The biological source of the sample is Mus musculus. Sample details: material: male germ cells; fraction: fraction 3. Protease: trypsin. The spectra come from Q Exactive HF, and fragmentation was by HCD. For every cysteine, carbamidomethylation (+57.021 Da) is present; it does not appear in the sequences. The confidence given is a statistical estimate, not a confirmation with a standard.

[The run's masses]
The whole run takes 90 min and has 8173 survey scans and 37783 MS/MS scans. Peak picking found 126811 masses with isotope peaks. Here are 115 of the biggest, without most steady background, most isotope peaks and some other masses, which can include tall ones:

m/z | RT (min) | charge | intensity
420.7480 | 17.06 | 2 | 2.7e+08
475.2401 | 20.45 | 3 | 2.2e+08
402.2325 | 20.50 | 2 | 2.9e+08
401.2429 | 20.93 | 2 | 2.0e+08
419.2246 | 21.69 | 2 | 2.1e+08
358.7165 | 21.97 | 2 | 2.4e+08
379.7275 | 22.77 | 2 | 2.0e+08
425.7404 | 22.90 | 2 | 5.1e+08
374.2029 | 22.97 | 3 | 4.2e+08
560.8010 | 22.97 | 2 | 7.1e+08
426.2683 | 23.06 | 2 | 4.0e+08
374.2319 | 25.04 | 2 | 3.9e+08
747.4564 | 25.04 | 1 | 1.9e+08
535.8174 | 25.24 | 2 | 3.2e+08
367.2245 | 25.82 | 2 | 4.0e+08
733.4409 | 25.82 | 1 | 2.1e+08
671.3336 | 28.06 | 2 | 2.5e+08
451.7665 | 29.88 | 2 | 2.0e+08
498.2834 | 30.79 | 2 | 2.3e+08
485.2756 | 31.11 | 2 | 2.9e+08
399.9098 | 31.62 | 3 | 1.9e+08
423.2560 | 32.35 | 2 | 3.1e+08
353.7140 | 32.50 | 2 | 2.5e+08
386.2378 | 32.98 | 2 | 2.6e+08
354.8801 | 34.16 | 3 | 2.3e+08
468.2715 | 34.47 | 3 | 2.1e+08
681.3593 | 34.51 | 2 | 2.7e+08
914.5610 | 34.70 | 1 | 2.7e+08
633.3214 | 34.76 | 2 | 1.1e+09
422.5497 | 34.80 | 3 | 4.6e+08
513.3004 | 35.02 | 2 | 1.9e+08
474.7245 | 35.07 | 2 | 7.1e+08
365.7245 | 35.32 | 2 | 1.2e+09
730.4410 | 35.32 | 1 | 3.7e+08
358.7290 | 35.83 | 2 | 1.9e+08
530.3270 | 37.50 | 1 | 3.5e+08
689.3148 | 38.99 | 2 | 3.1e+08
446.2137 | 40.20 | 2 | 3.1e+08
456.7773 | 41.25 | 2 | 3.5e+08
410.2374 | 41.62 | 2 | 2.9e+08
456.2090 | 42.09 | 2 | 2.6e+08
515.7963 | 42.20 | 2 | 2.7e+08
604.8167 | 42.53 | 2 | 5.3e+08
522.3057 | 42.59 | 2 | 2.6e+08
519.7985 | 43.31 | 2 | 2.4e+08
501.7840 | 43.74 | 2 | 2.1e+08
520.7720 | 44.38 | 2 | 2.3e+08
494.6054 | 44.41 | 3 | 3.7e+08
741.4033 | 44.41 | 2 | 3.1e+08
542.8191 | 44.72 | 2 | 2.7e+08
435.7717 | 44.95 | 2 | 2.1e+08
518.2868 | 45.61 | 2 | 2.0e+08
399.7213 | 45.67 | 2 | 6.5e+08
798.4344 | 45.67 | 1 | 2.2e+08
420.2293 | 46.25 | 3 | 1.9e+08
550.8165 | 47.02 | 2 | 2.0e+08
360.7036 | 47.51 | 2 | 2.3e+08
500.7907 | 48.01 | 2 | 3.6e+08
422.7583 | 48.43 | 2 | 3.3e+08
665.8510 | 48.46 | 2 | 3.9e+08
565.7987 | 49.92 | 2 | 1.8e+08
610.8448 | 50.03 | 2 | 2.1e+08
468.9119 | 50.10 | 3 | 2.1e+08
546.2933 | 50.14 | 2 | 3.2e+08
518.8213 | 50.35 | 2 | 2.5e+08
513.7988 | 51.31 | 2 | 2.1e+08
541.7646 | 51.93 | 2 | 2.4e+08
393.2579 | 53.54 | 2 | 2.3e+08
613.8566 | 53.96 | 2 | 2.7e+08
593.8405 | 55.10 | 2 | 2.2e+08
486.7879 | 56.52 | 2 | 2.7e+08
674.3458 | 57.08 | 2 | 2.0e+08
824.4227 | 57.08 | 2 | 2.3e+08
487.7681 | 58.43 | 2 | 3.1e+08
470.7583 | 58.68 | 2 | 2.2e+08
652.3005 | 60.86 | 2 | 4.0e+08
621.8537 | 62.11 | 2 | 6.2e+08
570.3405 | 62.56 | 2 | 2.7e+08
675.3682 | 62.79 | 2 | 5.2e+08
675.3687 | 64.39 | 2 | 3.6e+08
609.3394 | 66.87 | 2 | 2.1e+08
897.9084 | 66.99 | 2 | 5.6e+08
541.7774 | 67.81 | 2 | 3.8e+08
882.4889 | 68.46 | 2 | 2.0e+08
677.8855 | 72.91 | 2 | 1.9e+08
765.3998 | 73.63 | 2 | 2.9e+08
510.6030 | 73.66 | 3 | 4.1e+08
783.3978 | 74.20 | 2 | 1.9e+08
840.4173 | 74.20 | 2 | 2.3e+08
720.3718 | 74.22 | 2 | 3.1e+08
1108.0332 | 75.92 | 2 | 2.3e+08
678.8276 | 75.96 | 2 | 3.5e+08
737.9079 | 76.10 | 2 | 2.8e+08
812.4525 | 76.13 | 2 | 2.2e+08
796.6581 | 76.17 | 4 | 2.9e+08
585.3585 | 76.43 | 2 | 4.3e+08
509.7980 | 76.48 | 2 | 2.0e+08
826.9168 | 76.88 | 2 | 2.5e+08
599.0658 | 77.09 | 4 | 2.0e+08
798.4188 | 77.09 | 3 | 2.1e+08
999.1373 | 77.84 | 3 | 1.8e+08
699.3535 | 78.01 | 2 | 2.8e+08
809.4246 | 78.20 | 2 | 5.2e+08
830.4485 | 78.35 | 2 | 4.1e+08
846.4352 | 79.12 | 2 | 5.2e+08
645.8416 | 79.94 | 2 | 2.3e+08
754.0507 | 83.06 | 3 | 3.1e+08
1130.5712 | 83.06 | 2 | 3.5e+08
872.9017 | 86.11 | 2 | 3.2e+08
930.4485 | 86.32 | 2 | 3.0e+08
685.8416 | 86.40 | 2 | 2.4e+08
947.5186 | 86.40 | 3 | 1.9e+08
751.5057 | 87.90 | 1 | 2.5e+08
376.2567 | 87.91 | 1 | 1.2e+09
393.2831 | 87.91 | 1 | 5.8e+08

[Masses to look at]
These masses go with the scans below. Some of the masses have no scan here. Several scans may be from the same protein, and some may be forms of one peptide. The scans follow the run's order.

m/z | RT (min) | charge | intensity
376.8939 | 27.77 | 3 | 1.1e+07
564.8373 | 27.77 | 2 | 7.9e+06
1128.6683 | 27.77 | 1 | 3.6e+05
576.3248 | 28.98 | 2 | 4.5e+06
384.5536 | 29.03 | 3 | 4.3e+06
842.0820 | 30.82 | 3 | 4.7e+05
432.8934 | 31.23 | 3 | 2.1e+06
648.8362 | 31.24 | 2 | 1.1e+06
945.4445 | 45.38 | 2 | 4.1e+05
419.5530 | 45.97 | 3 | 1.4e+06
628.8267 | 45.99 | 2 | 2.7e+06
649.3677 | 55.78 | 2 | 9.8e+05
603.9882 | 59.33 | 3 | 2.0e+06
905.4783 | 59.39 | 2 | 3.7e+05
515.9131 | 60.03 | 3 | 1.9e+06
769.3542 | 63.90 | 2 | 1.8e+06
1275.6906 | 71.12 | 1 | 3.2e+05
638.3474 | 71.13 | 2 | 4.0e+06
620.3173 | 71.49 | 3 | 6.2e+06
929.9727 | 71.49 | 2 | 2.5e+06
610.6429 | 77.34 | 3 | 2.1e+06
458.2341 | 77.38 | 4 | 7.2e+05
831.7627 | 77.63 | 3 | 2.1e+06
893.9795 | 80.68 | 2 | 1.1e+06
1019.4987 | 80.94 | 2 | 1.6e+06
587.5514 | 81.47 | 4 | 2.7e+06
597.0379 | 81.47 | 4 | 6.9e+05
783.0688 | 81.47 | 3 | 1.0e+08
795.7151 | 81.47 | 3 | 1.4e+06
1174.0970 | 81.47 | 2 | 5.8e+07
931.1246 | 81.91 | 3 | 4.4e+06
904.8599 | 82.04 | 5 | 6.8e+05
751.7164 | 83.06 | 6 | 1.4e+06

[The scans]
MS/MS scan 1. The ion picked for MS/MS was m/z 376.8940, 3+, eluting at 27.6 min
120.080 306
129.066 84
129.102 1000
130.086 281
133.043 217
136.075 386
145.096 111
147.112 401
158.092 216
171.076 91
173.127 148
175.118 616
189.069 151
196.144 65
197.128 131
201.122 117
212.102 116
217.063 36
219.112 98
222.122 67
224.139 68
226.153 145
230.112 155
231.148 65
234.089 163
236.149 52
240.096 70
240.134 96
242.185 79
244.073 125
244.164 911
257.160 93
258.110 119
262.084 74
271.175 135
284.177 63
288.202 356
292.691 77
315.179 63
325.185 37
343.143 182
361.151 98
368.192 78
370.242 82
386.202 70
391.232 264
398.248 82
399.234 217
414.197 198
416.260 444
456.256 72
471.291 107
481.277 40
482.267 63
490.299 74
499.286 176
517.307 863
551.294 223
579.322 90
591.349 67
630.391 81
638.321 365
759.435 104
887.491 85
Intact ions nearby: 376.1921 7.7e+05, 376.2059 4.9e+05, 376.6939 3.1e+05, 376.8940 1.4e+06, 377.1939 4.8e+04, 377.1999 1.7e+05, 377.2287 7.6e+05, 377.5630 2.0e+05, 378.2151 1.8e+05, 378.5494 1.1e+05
Proposed sequence: IKQEITQLR
Match probability: 98%
Competing matches: nothing close
Assignments:
175.12 y1
288.20 y2
416.26 y3
517.31 y4
630.39 y5
759.44 y6
887.49 y7
242.19 b2
370.24 b3
499.29 b4
158.09 y1-NH3
271.18 y2-NH3
398.25 y3-H2O
399.23 y3-NH3
481.28 b4-H2O
471.29 a4
368.19 int KQE-H2O
386.20 int KQE

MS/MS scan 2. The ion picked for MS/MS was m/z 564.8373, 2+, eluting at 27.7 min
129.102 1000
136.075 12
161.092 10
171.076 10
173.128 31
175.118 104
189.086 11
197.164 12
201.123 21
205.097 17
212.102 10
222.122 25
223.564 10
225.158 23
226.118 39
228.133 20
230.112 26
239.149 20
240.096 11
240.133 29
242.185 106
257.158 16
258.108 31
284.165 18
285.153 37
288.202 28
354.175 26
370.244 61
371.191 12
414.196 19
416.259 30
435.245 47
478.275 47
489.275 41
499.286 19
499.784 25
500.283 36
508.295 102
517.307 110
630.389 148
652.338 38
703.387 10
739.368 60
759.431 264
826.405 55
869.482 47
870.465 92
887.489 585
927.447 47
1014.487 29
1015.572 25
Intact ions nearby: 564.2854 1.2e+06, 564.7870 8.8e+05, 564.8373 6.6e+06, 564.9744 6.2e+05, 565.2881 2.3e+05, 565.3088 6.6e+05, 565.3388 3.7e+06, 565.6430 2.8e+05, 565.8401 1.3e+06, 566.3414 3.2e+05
Same neutral mass as scan 1, at another charge and at about the same time. Shared peaks include that scan's b4, y1, y2, y3, y4, y5, y6 and y7.
Proposed sequence: IKQEITQLR
Match probability: 99%
Competing matches: nothing close
Assignments:
175.12 y1
288.20 y2
416.26 y3
517.31 y4
630.39 y5
759.43 y6
887.49 y7
508.30 y8(2+)
242.19 b2
370.24 b3
499.29 b4
500.28 y4-NH3
869.48 y7-H2O
870.47 y7-NH3
435.25 y7-H2O(2+)
499.78 y8-NH3(2+)
225.16 b2-NH3
212.10 int TQ-H2O
230.11 int TQ
240.10 int QE-H2O
257.16 int KQ
258.11 int QE
371.19 int QEI

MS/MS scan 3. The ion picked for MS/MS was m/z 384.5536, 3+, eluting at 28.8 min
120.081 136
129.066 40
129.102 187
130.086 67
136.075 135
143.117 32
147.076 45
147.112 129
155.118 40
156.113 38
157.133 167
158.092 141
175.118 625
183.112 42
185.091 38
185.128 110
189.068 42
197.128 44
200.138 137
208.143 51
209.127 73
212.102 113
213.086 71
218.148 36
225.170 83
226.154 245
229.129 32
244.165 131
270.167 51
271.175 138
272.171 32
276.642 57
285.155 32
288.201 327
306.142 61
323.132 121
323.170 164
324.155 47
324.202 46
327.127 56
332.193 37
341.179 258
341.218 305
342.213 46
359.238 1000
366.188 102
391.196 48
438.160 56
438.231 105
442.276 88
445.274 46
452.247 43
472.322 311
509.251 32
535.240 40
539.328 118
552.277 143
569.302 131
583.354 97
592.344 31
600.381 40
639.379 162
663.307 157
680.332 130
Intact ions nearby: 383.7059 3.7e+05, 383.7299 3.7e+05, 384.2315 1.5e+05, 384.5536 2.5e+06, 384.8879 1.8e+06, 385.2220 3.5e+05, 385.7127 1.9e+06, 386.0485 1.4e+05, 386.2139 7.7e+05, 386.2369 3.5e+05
Proposed sequence: KPDPNQLALR
Match probability: 99%
Competing matches: nothing close
Assignments:
175.12 y1
288.20 y2
359.24 y3
472.32 y4
600.38 y5
226.15 b2
341.18 b3
438.23 b4
552.28 b5
276.64 b5(2+)
680.33 b6
158.09 y1-NH3
271.18 y2-NH3
342.21 y3-NH3
583.35 y5-NH3
208.14 b2-H2O
209.13 b2-NH3
323.17 b3-H2O
324.16 b3-NH3
663.31 b6-NH3
157.13 int LA-CO
185.09 int PD-CO
185.13 int LA
212.10 int PN
213.09 int PD
327.13 int DPN

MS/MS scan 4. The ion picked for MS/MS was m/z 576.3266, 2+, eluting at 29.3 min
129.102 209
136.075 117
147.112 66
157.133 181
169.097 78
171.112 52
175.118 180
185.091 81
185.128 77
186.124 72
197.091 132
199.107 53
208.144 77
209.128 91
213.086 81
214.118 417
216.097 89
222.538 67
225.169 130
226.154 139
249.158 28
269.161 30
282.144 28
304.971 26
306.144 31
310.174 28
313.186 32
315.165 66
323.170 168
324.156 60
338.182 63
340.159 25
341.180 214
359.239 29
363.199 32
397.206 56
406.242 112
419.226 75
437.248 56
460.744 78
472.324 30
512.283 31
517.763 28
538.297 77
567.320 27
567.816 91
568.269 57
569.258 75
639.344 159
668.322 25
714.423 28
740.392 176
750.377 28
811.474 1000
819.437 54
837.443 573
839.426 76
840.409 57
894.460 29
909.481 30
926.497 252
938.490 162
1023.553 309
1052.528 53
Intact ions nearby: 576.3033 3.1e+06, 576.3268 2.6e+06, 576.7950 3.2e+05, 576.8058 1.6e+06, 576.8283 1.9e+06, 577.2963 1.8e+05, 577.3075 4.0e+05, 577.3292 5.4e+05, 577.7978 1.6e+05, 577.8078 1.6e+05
The same neutral mass as scan 3, at another charge and at about the same time. The peaks in common include that scan's b2, b3, y1, y3 and y4.
Proposed sequence: KPDPNQLALR
Match probability: 99%
Competing matches: nothing close
Assignments:
175.12 y1
359.24 y3
472.32 y4
714.42 y6
811.47 y7
406.24 y7(2+)
926.50 y8
1023.55 y9
512.28 y9(2+)
226.15 b2
341.18 b3
909.48 y8-NH3
208.14 b2-H2O
209.13 b2-NH3
323.17 b3-H2O
324.16 b3-NH3
313.19 a3
567.32 precursor-H2O(2+)
567.82 precursor-NH3(2+)
157.13 int LA-CO
185.09 int PD-CO
185.13 int LA
213.09 int PD
340.16 int PNQ
Probable co-eluting peptide: VNTPTTTVYR, 2+, precursor 576.30. Ions: b2 214.12, b3 315.17, y2 338.18, y3 437.25, y4 538.30, y5 639.34, y6 740.39, y7 837.44, y8 938.49, y9 1052.53

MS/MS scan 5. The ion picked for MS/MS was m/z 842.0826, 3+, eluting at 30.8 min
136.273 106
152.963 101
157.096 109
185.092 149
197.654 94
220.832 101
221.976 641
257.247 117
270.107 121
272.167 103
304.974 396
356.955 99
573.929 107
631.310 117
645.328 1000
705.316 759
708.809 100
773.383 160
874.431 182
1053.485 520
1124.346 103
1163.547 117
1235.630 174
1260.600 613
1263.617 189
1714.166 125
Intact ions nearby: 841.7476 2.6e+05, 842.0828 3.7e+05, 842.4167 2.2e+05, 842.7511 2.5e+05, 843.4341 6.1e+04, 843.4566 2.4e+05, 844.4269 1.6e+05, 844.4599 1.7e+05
Proposed sequence: ASESSSRPPPGPLPSTTTQPSQASR with an M+1 precursor
Match probability: 90%
Competing matches: nothing close
Assignments:
645.33 y6
773.38 y7
874.43 y8
1163.55 y11
1260.60 y12
705.32 b7
1053.49 b11
1263.62 b13
270.11 b3-H2O
1235.63 a13
157.10 int PS-CO
185.09 int PS

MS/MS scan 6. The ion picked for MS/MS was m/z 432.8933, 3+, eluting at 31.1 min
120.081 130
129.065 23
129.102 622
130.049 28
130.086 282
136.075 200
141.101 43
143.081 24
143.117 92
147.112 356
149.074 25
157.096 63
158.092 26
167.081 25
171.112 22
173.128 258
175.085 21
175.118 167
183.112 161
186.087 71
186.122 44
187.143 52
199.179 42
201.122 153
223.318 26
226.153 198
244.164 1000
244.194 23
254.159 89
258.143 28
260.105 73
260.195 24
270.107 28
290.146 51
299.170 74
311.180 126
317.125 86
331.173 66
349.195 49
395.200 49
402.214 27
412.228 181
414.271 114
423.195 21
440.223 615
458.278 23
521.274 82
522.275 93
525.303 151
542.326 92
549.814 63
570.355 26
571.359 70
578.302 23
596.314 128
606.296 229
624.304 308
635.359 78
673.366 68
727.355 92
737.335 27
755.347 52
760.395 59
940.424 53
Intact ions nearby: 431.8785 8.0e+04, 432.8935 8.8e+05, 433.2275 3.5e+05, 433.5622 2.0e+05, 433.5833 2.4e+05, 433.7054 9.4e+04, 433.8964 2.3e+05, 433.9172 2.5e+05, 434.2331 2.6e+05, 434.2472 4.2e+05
Proposed sequence: RPGEPSMQGIPK
Match probability: 99%
Competing matches: nothing close
Assignments:
147.11 y1
244.16 y2
414.27 y4
542.33 y5
673.37 y6
760.40 y7
254.16 b2
311.18 b3
440.22 b4
624.30 b6
755.35 b7
940.42 b9
129.10 y1-H2O
130.09 y1-NH3
226.15 y2-H2O
525.30 y5-NH3
423.20 b4-NH3
606.30 b6-H2O
737.34 b7-H2O
412.23 a4
596.31 a6
727.36 a7
143.12 int GI-CO
158.09 int QG-CO
171.11 int GI
186.09 int QG
260.11 int MQ
299.17 int QGI
317.13 int MQG

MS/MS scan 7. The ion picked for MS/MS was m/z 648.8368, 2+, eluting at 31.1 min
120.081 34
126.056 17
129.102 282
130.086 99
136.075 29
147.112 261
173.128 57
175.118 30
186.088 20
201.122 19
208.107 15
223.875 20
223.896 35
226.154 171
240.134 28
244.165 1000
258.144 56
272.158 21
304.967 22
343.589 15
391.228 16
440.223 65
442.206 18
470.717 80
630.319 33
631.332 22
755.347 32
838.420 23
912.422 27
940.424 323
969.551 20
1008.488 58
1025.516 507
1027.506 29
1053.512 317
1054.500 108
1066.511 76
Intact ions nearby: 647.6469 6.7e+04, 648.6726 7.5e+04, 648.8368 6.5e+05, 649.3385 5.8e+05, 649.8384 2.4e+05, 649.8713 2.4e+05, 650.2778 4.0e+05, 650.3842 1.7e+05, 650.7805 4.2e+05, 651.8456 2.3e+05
Same neutral mass as scan 6, in a different charge state and at about the same time. Shared peaks include that scan's b4, b7, b9, y1 and y2.
Proposed sequence: RPGEPSMQGIPK
Match probability: 99%
Competing matches: nothing close
Assignments:
147.11 y1
244.17 y2
440.22 b4
755.35 b7
442.21 b8(2+)
940.42 b9
470.72 b9(2+)
1053.51 b10
129.10 y1-H2O
130.09 y1-NH3
226.15 y2-H2O
1025.52 a10
186.09 int QG

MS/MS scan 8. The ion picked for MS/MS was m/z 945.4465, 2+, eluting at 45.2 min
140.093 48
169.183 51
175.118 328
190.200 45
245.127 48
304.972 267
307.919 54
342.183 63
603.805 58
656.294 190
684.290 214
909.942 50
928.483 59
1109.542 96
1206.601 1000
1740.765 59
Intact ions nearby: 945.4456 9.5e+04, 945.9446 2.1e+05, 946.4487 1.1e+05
Proposed sequence: TDASTAHPPFYYNIHR
Match probability: 60%
Competing matches: another sequence or form, 40%
Assignments:
175.12 y1
1109.54 y8
1206.60 y9
603.81 y9(2+)
684.29 b7
656.29 a7
245.13 int PF

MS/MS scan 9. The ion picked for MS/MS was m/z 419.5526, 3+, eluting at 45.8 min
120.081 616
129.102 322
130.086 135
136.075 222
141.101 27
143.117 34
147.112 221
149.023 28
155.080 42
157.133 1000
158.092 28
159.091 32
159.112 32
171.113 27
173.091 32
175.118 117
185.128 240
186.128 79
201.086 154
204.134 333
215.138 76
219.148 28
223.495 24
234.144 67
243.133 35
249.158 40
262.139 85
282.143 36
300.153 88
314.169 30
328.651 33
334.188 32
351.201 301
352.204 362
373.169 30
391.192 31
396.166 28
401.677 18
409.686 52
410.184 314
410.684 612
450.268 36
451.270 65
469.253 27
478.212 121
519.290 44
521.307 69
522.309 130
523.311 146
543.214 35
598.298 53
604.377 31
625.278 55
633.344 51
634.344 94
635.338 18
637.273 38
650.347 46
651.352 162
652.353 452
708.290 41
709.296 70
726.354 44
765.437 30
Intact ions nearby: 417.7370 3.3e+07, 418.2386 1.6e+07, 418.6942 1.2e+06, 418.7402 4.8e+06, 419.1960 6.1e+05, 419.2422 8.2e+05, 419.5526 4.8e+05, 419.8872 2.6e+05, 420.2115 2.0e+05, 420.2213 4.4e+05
Proposed sequence: KIYGGLFSEDK
Match probability: 95%
Competing matches: nothing close
Assignments:
147.11 y1
262.14 y2
478.21 y4
625.28 y5
519.29 b5
129.10 y1-H2O
130.09 y1-NH3
373.17 y3-H2O
120.08 imm. F
136.08 imm. Y

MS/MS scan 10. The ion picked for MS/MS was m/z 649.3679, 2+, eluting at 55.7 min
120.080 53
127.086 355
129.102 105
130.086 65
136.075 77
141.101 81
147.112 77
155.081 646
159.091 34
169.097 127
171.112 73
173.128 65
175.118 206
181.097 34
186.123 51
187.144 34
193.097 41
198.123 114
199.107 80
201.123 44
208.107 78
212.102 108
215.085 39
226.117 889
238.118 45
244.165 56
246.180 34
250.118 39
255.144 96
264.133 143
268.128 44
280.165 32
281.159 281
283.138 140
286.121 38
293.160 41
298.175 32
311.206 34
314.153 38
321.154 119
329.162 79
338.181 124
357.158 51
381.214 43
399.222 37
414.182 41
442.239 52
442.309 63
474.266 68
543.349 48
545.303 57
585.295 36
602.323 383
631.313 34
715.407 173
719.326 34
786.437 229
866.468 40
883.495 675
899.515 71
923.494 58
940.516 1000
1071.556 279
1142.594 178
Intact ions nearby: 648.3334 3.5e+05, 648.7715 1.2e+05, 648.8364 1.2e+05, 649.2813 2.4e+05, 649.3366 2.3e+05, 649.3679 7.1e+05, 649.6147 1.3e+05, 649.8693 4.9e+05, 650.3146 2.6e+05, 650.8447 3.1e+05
Proposed sequence: TPSLLGADTPVVK
Match probability: 90%
Competing matches: nothing close
Assignments:
147.11 y1
246.18 y2
543.35 y5
786.44 y8
899.52 y9
199.11 b2
399.22 b4
129.10 y1-H2O
130.09 y1-NH3
181.10 b2-H2O
268.13 b3-H2O
381.21 b4-H2O
171.11 a2

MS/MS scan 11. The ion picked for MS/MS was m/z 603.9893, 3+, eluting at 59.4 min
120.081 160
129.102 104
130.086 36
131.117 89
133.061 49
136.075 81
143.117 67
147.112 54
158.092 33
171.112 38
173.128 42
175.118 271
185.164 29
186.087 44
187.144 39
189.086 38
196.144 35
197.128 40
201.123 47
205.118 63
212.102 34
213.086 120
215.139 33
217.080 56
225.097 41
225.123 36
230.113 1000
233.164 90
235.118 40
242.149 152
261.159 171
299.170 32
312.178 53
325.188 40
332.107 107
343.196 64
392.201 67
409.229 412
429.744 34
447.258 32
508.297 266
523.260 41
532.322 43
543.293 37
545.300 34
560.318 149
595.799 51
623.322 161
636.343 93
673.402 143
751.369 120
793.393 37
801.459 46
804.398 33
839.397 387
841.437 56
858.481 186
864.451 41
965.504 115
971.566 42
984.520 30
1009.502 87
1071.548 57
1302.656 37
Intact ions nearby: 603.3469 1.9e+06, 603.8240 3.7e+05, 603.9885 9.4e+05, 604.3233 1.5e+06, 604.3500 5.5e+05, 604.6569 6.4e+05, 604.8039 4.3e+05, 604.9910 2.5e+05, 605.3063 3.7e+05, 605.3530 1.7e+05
Proposed sequence: KGFQVLQGISEDVPHR
Match probability: 99%
Competing matches: nothing close
Assignments:
175.12 y1
312.18 y2
409.23 y3
205.12 y3(2+)
508.30 y4
623.32 y5
839.40 y7
1009.50 y9
841.44 y15(2+)
560.32 b5
673.40 b6
801.46 b7
858.48 b8
429.74 b8(2+)
971.57 b9
1302.66 b12
158.09 y1-NH3
392.20 y3-NH3
543.29 b5-NH3
532.32 a5
143.12 int GI-CO
171.11 int GI
173.13 int IS-CO
186.09 int QG
189.09 int SE-CO
197.13 int VP
201.12 int IS
217.08 int SE
235.12 int PH
242.15 int LQ
299.17 int LQG
332.11 int SED
120.08 imm. F

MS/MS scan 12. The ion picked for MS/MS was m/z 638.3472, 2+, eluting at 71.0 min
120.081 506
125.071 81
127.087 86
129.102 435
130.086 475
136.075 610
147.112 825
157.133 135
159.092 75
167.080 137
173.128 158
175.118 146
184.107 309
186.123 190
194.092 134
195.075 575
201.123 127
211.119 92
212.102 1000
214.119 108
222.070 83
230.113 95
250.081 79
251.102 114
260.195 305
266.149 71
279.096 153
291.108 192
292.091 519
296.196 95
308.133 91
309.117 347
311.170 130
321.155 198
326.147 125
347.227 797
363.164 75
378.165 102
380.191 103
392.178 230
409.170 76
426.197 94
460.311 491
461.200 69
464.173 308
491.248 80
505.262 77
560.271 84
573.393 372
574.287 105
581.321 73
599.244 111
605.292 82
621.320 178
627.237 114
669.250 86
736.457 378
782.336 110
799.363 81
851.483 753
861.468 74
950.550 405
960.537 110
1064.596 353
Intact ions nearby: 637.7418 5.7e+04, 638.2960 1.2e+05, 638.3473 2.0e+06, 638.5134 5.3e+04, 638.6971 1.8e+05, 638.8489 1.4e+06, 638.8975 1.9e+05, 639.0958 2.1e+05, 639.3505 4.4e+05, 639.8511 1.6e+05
Proposed sequence: NPNVDYLLSIK
Match probability: 99%
Competing matches: nothing close
Assignments:
147.11 y1
260.20 y2
347.23 y3
460.31 y4
573.39 y5
736.46 y6
851.48 y7
950.55 y8
1064.60 y9
581.32 y10(2+)
212.10 b2
326.15 b3
129.10 y1-H2O
130.09 y1-NH3
194.09 b2-H2O
195.08 b2-NH3
308.13 b3-H2O
309.12 b3-NH3
799.36 b7-NH3
184.11 a2
173.13 int LS-CO
186.12 int NV-CO
201.12 int LS
214.12 int NV
251.10 int DY-CO
279.10 int DY
311.17 int PNV
378.17 int VDY
392.18 int DYL
426.20 int PNVD
491.25 int VDYL
505.26 int DYLL
136.08 imm. Y

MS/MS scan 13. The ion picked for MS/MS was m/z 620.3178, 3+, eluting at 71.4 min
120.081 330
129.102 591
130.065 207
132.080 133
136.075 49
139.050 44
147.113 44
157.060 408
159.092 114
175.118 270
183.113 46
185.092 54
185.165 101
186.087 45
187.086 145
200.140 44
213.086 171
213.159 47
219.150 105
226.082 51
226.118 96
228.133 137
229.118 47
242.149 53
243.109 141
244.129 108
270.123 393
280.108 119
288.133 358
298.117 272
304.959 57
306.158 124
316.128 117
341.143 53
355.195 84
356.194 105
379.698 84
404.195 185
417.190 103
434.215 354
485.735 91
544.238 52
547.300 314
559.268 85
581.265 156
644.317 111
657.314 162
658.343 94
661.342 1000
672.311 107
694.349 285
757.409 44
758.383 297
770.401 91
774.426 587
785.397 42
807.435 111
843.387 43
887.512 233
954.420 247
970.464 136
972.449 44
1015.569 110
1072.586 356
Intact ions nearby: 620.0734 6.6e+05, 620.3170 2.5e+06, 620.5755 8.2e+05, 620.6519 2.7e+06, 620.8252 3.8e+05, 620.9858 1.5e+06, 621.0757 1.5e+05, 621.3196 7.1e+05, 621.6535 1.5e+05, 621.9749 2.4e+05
Proposed sequence: EWLDDKGQILNIQMR
Match probability: 99%
Competing matches: nothing close
Assignments:
175.12 y1
306.16 y2
434.22 y3
547.30 y4
661.34 y5
774.43 y6
887.51 y7
1015.57 y8
1072.59 y9
316.13 b2
544.24 b4
417.19 y3-NH3
644.32 y5-NH3
298.12 b2-H2O
954.42 b8-H2O
288.13 a2
186.09 int GQ
200.14 int LN-CO
228.13 int LN
242.15 int QI
244.13 int DK
356.19 int NIQ
159.09 imm. W
Probable co-eluting peptide: IDTHNIIVNQLVFPDPEKPCK, 4+, precursor 620.07. Ions: y1 147.11, b2 229.12, y3 404.20, b5 581.27, b6 694.35, y6 758.38, b7 807.44, y8 970.46

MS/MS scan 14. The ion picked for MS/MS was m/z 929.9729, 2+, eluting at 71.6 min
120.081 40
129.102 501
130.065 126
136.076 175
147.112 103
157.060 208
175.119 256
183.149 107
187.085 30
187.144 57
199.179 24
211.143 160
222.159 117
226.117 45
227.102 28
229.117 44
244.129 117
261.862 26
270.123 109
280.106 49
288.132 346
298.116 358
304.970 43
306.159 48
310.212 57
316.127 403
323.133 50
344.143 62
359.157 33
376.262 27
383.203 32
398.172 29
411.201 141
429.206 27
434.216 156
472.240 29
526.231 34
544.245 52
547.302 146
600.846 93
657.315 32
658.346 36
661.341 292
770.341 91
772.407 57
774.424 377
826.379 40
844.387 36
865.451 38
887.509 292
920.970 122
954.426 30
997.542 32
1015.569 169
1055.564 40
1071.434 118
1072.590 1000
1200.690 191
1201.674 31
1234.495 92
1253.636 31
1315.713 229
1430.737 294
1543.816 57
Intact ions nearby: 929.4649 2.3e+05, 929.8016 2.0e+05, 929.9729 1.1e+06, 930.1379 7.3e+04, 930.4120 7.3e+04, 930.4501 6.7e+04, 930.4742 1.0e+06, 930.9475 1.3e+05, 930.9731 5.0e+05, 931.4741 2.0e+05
The same neutral mass as scan 13, at another charge and at about the same time. Recurring here: that scan's y2, y3, y4, y5, y6, y7, y8 and y9.
Proposed sequence: EWLDDKGQILNIQMR
Match probability: 99%
Competing matches: nothing close
Assignments:
175.12 y1
306.16 y2
434.22 y3
547.30 y4
661.34 y5
774.42 y6
887.51 y7
1015.57 y8
1072.59 y9
1200.69 y10
600.85 y10(2+)
1315.71 y11
1430.74 y12
1543.82 y13
772.41 y13(2+)
865.45 y14(2+)
316.13 b2
429.21 b3
544.25 b4
844.39 b7
1055.56 y9-NH3
298.12 b2-H2O
411.20 b3-H2O
526.23 b4-H2O
770.34 b6-NH3
826.38 b7-H2O
954.43 b8-H2O
288.13 a2
920.97 precursor-H2O(2+)
229.12 int LD
244.13 int DK
344.14 int LDD
359.16 int DDK
472.24 int LDDK

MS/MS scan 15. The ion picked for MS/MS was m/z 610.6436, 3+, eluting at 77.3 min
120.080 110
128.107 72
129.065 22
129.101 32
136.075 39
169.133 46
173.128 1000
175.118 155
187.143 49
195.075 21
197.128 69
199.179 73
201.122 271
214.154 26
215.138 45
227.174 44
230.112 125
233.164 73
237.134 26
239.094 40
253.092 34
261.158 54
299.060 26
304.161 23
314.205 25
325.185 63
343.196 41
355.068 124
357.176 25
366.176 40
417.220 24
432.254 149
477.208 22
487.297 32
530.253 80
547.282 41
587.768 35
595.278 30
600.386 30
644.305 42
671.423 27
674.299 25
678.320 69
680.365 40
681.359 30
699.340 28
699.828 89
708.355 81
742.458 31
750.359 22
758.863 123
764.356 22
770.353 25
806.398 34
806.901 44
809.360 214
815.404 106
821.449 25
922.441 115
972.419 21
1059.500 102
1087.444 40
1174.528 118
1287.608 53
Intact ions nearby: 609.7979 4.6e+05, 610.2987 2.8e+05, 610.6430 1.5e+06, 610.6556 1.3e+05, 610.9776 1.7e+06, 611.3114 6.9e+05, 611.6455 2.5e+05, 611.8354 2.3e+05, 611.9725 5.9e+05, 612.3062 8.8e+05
Proposed sequence: SILTQIDHIMMDKER
Match probability: 99%
Competing matches: nothing close
Assignments:
175.12 y1
304.16 y2
432.25 y3
547.28 y4
678.32 y5
809.36 y6
922.44 y7
1059.50 y8
530.25 y8(2+)
1174.53 y9
587.77 y9(2+)
1287.61 y10
644.31 y10(2+)
758.86 y12(2+)
815.40 y13(2+)
201.12 b2
314.21 b3
699.34 y11-H2O(2+)
806.40 y13-H2O(2+)
173.13 a2
187.14 int LT-CO
197.13 int LT-H2O
199.18 int IL-CO
215.14 int LT
227.17 int IL
230.11 int TQ
253.09 int DH
325.19 int LTQ-H2O
343.20 int LTQ
357.18 int QID
366.18 int IDH
806.90 y13-H2O(2+) isotope

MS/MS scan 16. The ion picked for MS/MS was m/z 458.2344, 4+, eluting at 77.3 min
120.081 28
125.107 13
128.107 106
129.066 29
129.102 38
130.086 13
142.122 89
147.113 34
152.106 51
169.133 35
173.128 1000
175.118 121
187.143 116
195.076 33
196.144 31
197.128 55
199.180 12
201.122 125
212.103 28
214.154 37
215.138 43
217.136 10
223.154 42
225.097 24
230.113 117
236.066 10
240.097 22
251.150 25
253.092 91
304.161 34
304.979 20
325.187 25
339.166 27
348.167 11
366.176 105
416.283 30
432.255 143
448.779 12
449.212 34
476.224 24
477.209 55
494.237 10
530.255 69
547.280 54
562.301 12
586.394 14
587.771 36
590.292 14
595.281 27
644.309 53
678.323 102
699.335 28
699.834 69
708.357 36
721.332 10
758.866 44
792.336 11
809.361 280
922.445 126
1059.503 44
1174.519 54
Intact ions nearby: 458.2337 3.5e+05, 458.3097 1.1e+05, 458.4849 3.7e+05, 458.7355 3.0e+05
The same neutral mass as scan 15, in a different charge state and at about the same time. The peaks in common include that scan's y6, y7, y8, y8(2+), y9, y9(2+), y10(2+) and y12(2+).
Proposed sequence: SILTQIDHIMMDKER
Match probability: 99%
Competing matches: nothing close
Assignments:
175.12 y1
304.16 y2
432.26 y3
547.28 y4
678.32 y5
809.36 y6
922.45 y7
1059.50 y8
530.26 y8(2+)
1174.52 y9
587.77 y9(2+)
644.31 y10(2+)
758.87 y12(2+)
201.12 b2
699.83 b12(2+)
792.34 y6-NH3
699.34 y11-H2O(2+)
173.13 a2
187.14 int LT-CO
197.13 int LT-H2O
212.10 int TQ-H2O
215.14 int LT
223.15 int HI-CO
225.10 int DH-CO
230.11 int TQ
251.15 int HI
253.09 int DH
366.18 int IDH
494.24 int QIDH

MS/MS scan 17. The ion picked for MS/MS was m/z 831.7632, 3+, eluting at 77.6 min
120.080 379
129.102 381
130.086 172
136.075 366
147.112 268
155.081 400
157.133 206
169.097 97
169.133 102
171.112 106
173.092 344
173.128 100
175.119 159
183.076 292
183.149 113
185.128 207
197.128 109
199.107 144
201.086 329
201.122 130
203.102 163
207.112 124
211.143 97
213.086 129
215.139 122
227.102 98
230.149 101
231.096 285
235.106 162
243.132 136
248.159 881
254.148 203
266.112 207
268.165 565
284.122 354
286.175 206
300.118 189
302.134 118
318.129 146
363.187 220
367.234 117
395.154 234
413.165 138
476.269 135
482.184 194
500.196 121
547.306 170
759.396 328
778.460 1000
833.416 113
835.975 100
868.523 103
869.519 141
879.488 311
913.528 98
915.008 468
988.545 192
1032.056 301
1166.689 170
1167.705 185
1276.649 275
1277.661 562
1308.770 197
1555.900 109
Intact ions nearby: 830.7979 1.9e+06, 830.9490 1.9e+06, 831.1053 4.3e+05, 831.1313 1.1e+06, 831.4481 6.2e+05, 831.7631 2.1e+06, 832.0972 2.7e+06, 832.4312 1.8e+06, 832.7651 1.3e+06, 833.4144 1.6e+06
Proposed sequence: EATESFASDPILYRPVAVALDTK
Match probability: 99%
Competing matches: nothing close
Assignments:
147.11 y1
248.16 y2
363.19 y3
476.27 y4
547.31 y5
913.53 y9
1555.90 y14
778.46 y14(2+)
835.98 y15(2+)
879.49 y16(2+)
915.01 y17(2+)
988.55 y18(2+)
1032.06 y19(2+)
201.09 b2
302.13 b3
129.10 y1-H2O
130.09 y1-NH3
230.15 y2-H2O
183.08 b2-H2O
284.12 b3-H2O
413.17 b4-H2O
500.20 b5-H2O
173.09 a2
157.13 int AL-CO
169.13 int PV-CO
171.11 int VA
183.15 int PI-CO
185.13 int AL
197.13 int PV
203.10 int TE-CO
207.11 int SF-CO
211.14 int PI
213.09 int DP
231.10 int TE
235.11 int SF
268.17 int PVA
300.12 int SDP
318.13 int TES
367.23 int PVAV
120.08 imm. F
136.08 imm. Y

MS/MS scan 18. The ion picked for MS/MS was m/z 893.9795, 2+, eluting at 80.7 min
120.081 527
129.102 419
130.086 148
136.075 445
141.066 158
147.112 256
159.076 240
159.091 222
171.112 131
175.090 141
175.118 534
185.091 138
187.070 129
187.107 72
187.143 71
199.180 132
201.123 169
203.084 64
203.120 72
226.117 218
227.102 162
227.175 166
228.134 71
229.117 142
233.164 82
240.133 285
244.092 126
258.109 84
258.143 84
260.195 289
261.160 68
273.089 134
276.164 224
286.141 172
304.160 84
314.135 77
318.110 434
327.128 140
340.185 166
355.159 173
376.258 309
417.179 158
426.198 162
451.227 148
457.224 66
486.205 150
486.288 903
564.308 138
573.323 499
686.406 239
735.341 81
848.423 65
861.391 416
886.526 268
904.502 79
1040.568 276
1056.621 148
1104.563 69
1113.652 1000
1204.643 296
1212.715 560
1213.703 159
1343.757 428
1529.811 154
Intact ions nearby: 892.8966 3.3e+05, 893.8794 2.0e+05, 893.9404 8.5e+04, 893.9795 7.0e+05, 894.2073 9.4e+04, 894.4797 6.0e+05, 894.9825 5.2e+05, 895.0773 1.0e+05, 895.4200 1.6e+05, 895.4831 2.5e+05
Proposed sequence: ASVN(deam)AMVGGLSLLSPELK
Match probability: 98%
Competing matches: nothing close
Assignments:
147.11 y1
260.20 y2
486.29 y4
573.32 y5
686.41 y6
886.53 y8
1056.62 y10
1113.65 y11
1212.72 y12
1343.76 y13
1529.81 y15
159.08 b2
258.14 b3
129.10 y1-H2O
130.09 y1-NH3
141.07 b2-H2O
240.13 b3-H2O
355.16 b4-H2O
426.20 b5-H2O
171.11 int GL
175.09 int AM-CO
185.09 int SP
187.07 int N(deam)A
187.11 int SV
199.18 int LL-CO
201.12 int LS
203.08 int AM
227.10 int PE
227.18 int LL
228.13 int GGL
286.14 int VN(deam)A
314.14 int SPE
318.11 int N(deam)AM
340.19 int PEL
417.18 int VN(deam)AM

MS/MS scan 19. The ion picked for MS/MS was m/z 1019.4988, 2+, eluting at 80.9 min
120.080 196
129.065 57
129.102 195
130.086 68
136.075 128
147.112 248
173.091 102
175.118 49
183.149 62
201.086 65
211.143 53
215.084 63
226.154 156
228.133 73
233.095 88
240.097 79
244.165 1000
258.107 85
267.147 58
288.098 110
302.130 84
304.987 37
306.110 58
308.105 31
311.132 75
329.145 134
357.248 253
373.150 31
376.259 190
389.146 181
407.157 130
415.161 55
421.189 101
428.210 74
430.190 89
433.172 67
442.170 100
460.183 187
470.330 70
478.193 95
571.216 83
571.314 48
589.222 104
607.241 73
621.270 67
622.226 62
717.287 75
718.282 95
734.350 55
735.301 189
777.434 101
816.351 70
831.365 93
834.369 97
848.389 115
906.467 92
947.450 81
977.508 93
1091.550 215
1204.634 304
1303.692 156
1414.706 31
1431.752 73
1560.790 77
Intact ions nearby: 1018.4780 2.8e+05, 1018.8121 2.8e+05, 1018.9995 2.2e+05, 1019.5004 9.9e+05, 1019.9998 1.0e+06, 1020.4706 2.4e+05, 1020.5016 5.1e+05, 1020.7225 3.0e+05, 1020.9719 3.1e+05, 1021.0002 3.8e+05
Proposed sequence: SSMTAEQVLNAECFLLPK
Match probability: 99%
Competing matches: nothing close
Assignments:
147.11 y1
244.17 y2
357.25 y3
470.33 y4
777.43 y6
906.47 y7
977.51 y8
1091.55 y9
1204.63 y10
1303.69 y11
1431.75 y12
1560.79 y13
306.11 b3
407.16 b4
478.19 b5
607.24 b6
735.30 b7
834.37 b8
947.45 b9
129.10 y1-H2O
130.09 y1-NH3
226.15 y2-H2O
288.10 b3-H2O
389.15 b4-H2O
460.18 b5-H2O
589.22 b6-H2O
717.29 b7-H2O
816.35 b8-H2O
173.09 int TA
183.15 int LP-CO
201.09 int AE
211.14 int LP
215.08 int MT-H2O
228.13 int QV
233.10 int MT
240.10 int EQ-H2O
258.11 int EQ
302.13 int TAE
308.11 int CF
311.13 int AEQ-H2O
329.15 int AEQ
421.19 int CFL
428.21 int AEQV
430.19 int TAEQ
433.17 int MTAE
120.08 imm. F

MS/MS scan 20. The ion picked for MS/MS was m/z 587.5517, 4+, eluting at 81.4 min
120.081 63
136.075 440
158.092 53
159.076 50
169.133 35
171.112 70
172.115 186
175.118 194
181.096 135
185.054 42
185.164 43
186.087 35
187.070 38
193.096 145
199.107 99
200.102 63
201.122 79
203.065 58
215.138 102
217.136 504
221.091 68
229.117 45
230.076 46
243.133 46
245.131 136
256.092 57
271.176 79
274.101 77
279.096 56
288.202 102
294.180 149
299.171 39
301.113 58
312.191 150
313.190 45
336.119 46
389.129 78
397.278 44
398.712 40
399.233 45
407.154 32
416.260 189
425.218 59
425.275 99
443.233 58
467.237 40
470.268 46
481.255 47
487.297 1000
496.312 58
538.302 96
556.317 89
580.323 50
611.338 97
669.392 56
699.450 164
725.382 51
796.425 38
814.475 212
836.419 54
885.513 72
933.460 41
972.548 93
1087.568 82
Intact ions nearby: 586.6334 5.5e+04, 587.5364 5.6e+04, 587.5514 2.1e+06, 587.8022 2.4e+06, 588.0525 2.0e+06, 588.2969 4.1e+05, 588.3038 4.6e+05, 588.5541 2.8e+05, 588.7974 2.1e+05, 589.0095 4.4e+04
Proposed sequence: MLPTIIADNAGYDSADLVAQLR
Match probability: 99%
Competing matches: nothing close
Assignments:
175.12 y1
288.20 y2
416.26 y3
487.30 y4
699.45 y6
814.48 y7
885.51 y8
972.55 y9
1087.57 y10
245.13 b2
443.23 b4
556.32 b5
669.39 b6
158.09 y1-NH3
271.18 y2-NH3
399.23 y3-NH3
470.27 y4-NH3
425.22 b4-H2O
538.30 b5-H2O
217.14 a2
159.08 int SA
171.11 int VA
181.10 int PT-H2O
185.05 int DS-H2O
186.09 int NA
187.07 int AD
193.10 int GY-CO
199.11 int PT
200.10 int AQ
201.12 int DL-CO
203.07 int DS
215.14 int TI
221.09 int GY
229.12 int DL
230.08 int DN
256.09 int DSA-H2O
274.10 int DSA
279.10 int YD
294.18 int LPT-H2O
299.17 int VAQ
301.11 int ADN
312.19 int LPT
336.12 int GYD
389.13 int DSAD
407.15 int AGYD
425.28 int LPTI
496.31 int PTIIA
611.34 int PTIIAD
136.08 imm. Y

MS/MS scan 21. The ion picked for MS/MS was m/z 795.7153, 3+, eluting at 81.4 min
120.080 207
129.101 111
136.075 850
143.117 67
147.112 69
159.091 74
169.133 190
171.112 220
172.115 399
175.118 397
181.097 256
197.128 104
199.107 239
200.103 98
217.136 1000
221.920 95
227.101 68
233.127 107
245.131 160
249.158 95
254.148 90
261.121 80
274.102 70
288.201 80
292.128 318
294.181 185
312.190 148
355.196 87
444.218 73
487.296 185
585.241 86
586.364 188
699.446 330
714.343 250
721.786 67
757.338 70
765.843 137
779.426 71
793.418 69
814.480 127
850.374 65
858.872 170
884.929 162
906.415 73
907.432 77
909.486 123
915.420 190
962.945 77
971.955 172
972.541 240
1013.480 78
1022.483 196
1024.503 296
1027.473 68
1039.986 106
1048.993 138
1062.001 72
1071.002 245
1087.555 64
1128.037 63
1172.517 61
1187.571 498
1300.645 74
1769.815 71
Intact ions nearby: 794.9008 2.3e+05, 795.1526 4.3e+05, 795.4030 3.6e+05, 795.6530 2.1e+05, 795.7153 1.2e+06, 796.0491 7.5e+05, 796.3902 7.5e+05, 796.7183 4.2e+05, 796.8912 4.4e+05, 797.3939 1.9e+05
Relative to scan 20, the neutral mass is about 37.95 Da heavier. Recurring here: scan 20's b2, y1, y2, y4, y6, y7, y9 and y10.
Proposed sequence: MLPTIIADNAGYDSADLVAQLR plus a calcium ion in place of two protons (+37.947 Da), site not determined
Match probability: 90%
Competing matches: nothing close
Assignments:
175.12 y1
288.20 y2
487.30 y4
586.36 y5
699.45 y6
814.48 y7
972.54 y9
1087.56 y10
858.87 y16(2+)
915.42 y17(2+)
971.96 y18(2+)
1022.48 y19(2+)
1071.00 y20(2+)
714.34 y20(3+)
245.13 b2
906.42 y17-H2O(2+)
962.95 y18-H2O(2+)
1013.48 y19-H2O(2+)
1062.00 y20-H2O(2+)
217.14 a2
143.12 int VA-CO
171.11 int VA
181.10 int PT-H2O
199.11 int PT
200.10 int AQ
274.10 int DSA
292.13 int AGY
294.18 int LPT-H2O
312.19 int LPT
136.08 imm. Y

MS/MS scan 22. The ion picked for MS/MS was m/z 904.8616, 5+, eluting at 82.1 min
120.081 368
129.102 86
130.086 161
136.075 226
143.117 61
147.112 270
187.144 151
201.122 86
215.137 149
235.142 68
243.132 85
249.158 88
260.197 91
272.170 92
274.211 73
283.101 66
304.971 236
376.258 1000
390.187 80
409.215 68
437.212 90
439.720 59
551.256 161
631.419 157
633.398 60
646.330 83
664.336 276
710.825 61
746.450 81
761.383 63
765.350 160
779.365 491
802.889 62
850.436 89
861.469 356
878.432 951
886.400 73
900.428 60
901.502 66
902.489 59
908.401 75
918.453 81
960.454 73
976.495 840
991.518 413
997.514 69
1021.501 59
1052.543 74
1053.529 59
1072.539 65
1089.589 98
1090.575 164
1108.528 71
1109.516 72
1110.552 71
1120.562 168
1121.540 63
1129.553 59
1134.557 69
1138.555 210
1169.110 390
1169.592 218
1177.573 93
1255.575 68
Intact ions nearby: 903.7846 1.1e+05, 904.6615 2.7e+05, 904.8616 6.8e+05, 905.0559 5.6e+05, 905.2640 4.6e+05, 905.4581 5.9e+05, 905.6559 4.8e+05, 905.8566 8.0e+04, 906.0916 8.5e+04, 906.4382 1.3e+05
Proposed sequence: NLLEM(ox)TFECQNLGKLTTVQIGHDNSGLLAKWLVDCVMVR with an M+1 precursor
Match probability: 40%
Competing matches: N(deam)LLEM(ox)TFECQNLGKLTTVQIGHDNSGLLAKWLVDCVMVR, 10%; another sequence or form, 50%
Assignments (top candidate):
664.34 y5
779.37 y6
390.19 y6(2+)
878.43 y7
439.72 y7(2+)
991.52 y8
1110.55 b19-NH3(2+)
120.08 imm. F

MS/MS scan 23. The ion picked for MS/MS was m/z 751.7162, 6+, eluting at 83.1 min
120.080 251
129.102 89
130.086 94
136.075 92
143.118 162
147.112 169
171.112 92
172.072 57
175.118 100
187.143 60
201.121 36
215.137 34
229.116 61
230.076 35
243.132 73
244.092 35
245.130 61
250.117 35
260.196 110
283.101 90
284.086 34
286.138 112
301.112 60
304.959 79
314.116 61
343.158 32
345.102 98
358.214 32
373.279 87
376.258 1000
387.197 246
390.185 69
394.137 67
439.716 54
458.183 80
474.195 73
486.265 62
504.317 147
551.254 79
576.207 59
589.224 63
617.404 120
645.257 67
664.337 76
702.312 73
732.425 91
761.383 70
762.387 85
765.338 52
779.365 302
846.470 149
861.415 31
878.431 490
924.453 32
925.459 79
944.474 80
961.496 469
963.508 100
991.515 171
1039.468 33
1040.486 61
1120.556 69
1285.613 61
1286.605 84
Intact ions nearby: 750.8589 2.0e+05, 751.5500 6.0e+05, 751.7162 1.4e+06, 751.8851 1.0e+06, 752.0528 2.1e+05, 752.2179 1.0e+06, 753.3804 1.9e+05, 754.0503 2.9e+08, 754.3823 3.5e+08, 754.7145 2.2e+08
Proposed sequence: NLLEMTFECQNLGKLTTVQIGHDNSGLLAKWLVDCVMVR with an M+2 precursor
Match probability: 50%
Competing matches: N(deam)LLEMTFECQNLGKLTTVQIGHDNSGLLAKWLVDCVMVR with an M+1 precursor, 10%; another sequence or form, 40%
Assignments (top candidate):
175.12 y1
664.34 y5
779.37 y6
390.19 y6(2+)
878.43 y7
439.72 y7(2+)
991.52 y8
861.42 y7-NH3
120.08 imm. F

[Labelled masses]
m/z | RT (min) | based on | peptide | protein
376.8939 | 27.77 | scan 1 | IKQEITQLR | Stk31
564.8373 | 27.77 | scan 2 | IKQEITQLR | Stk31
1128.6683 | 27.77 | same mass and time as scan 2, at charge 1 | IKQEITQLR | Stk31
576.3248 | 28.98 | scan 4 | KPDPNQLALR | Stk31
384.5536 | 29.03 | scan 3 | KPDPNQLALR | Stk31
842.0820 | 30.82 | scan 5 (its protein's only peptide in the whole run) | ASESSSRPPPGPLPSTTTQPSQASR with an M+1 precursor | Garem2 (rests on one peptide)
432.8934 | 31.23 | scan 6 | RPGEPSMQGIPK | Ints6
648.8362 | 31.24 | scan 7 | RPGEPSMQGIPK | Ints6
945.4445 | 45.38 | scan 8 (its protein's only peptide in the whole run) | TDASTAHPPFYYNIHR (uncertain) | Trmt1l, if the peptide is right (rests on one peptide)
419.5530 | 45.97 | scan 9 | KIYGGLFSEDK | Stk31
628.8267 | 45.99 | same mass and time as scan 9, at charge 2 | KIYGGLFSEDK | Stk31
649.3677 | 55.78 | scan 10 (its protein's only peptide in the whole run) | TPSLLGADTPVVK | Garem2 (rests on one peptide)
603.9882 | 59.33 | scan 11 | KGFQVLQGISEDVPHR | Ints6
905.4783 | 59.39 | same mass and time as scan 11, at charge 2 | KGFQVLQGISEDVPHR | Ints6
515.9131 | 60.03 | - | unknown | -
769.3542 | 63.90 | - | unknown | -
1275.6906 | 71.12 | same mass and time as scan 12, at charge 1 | NPNVDYLLSIK | Stk31
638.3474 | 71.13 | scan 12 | NPNVDYLLSIK | Stk31
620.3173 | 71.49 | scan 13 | EWLDDKGQILNIQMR | Ssb
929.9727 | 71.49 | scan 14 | EWLDDKGQILNIQMR | Ssb
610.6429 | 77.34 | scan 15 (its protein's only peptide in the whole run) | SILTQIDHIMMDKER | Aatf (rests on one peptide)
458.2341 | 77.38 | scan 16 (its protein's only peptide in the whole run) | SILTQIDHIMMDKER | Aatf (rests on one peptide)
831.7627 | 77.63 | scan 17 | EATESFASDPILYRPVAVALDTK | Pkm
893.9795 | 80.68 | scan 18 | ASVN(deam)AMVGGLSLLSPELK | Stk31
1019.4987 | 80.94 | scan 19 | SSMTAEQVLNAECFLLPK | Stk31
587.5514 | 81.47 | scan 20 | MLPTIIADNAGYDSADLVAQLR | Cct2
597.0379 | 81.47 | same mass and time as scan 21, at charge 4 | MLPTIIADNAGYDSADLVAQLR, carrying a calcium ion in place of two protons (+37.947 Da) at an undetermined site | Cct2
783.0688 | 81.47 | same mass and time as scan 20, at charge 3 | MLPTIIADNAGYDSADLVAQLR | Cct2
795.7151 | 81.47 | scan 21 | MLPTIIADNAGYDSADLVAQLR with a calcium ion in place of two protons (+37.947 Da) (unlocalised) | Cct2
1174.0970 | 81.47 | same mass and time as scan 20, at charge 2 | MLPTIIADNAGYDSADLVAQLR | Cct2
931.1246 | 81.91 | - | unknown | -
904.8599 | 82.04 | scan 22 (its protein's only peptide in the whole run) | NLLEM(ox)TFECQNLGKLTTVQIGHDNSGLLAKWLVDCVMVR with an M+1 precursor (only a guess) | Dennd5b, if the peptide is right (rests on one peptide)
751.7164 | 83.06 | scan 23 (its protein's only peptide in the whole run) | NLLEMTFECQNLGKLTTVQIGHDNSGLLAKWLVDCVMVR with an M+2 precursor (only a guess) | Dennd5b, if the peptide is right (rests on one peptide)

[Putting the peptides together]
- Scans 1, 2, 3, 4, 9, 12, 18 and 19: 6 peptides of Serine/threonine-protein kinase 31 (Stk31, Q99MW1). These scans cover residues 83-93, 225-234, 624-634, 668-676, 884-901 and 960-977 of its 1018 residues.
- Scans 5 and 10: 2 peptides of GRB2-associated and regulator of MAPK protein 2 (Garem2, Q6PAJ3). These scans cover residues 568-592 and 602-614 of its 880 residues.
- Scans 6, 7 and 11: 2 peptides of Integrator complex subunit 6 (Ints6, Q6PCM2). These scans cover residues 499-514 and 643-654 of its 883 residues.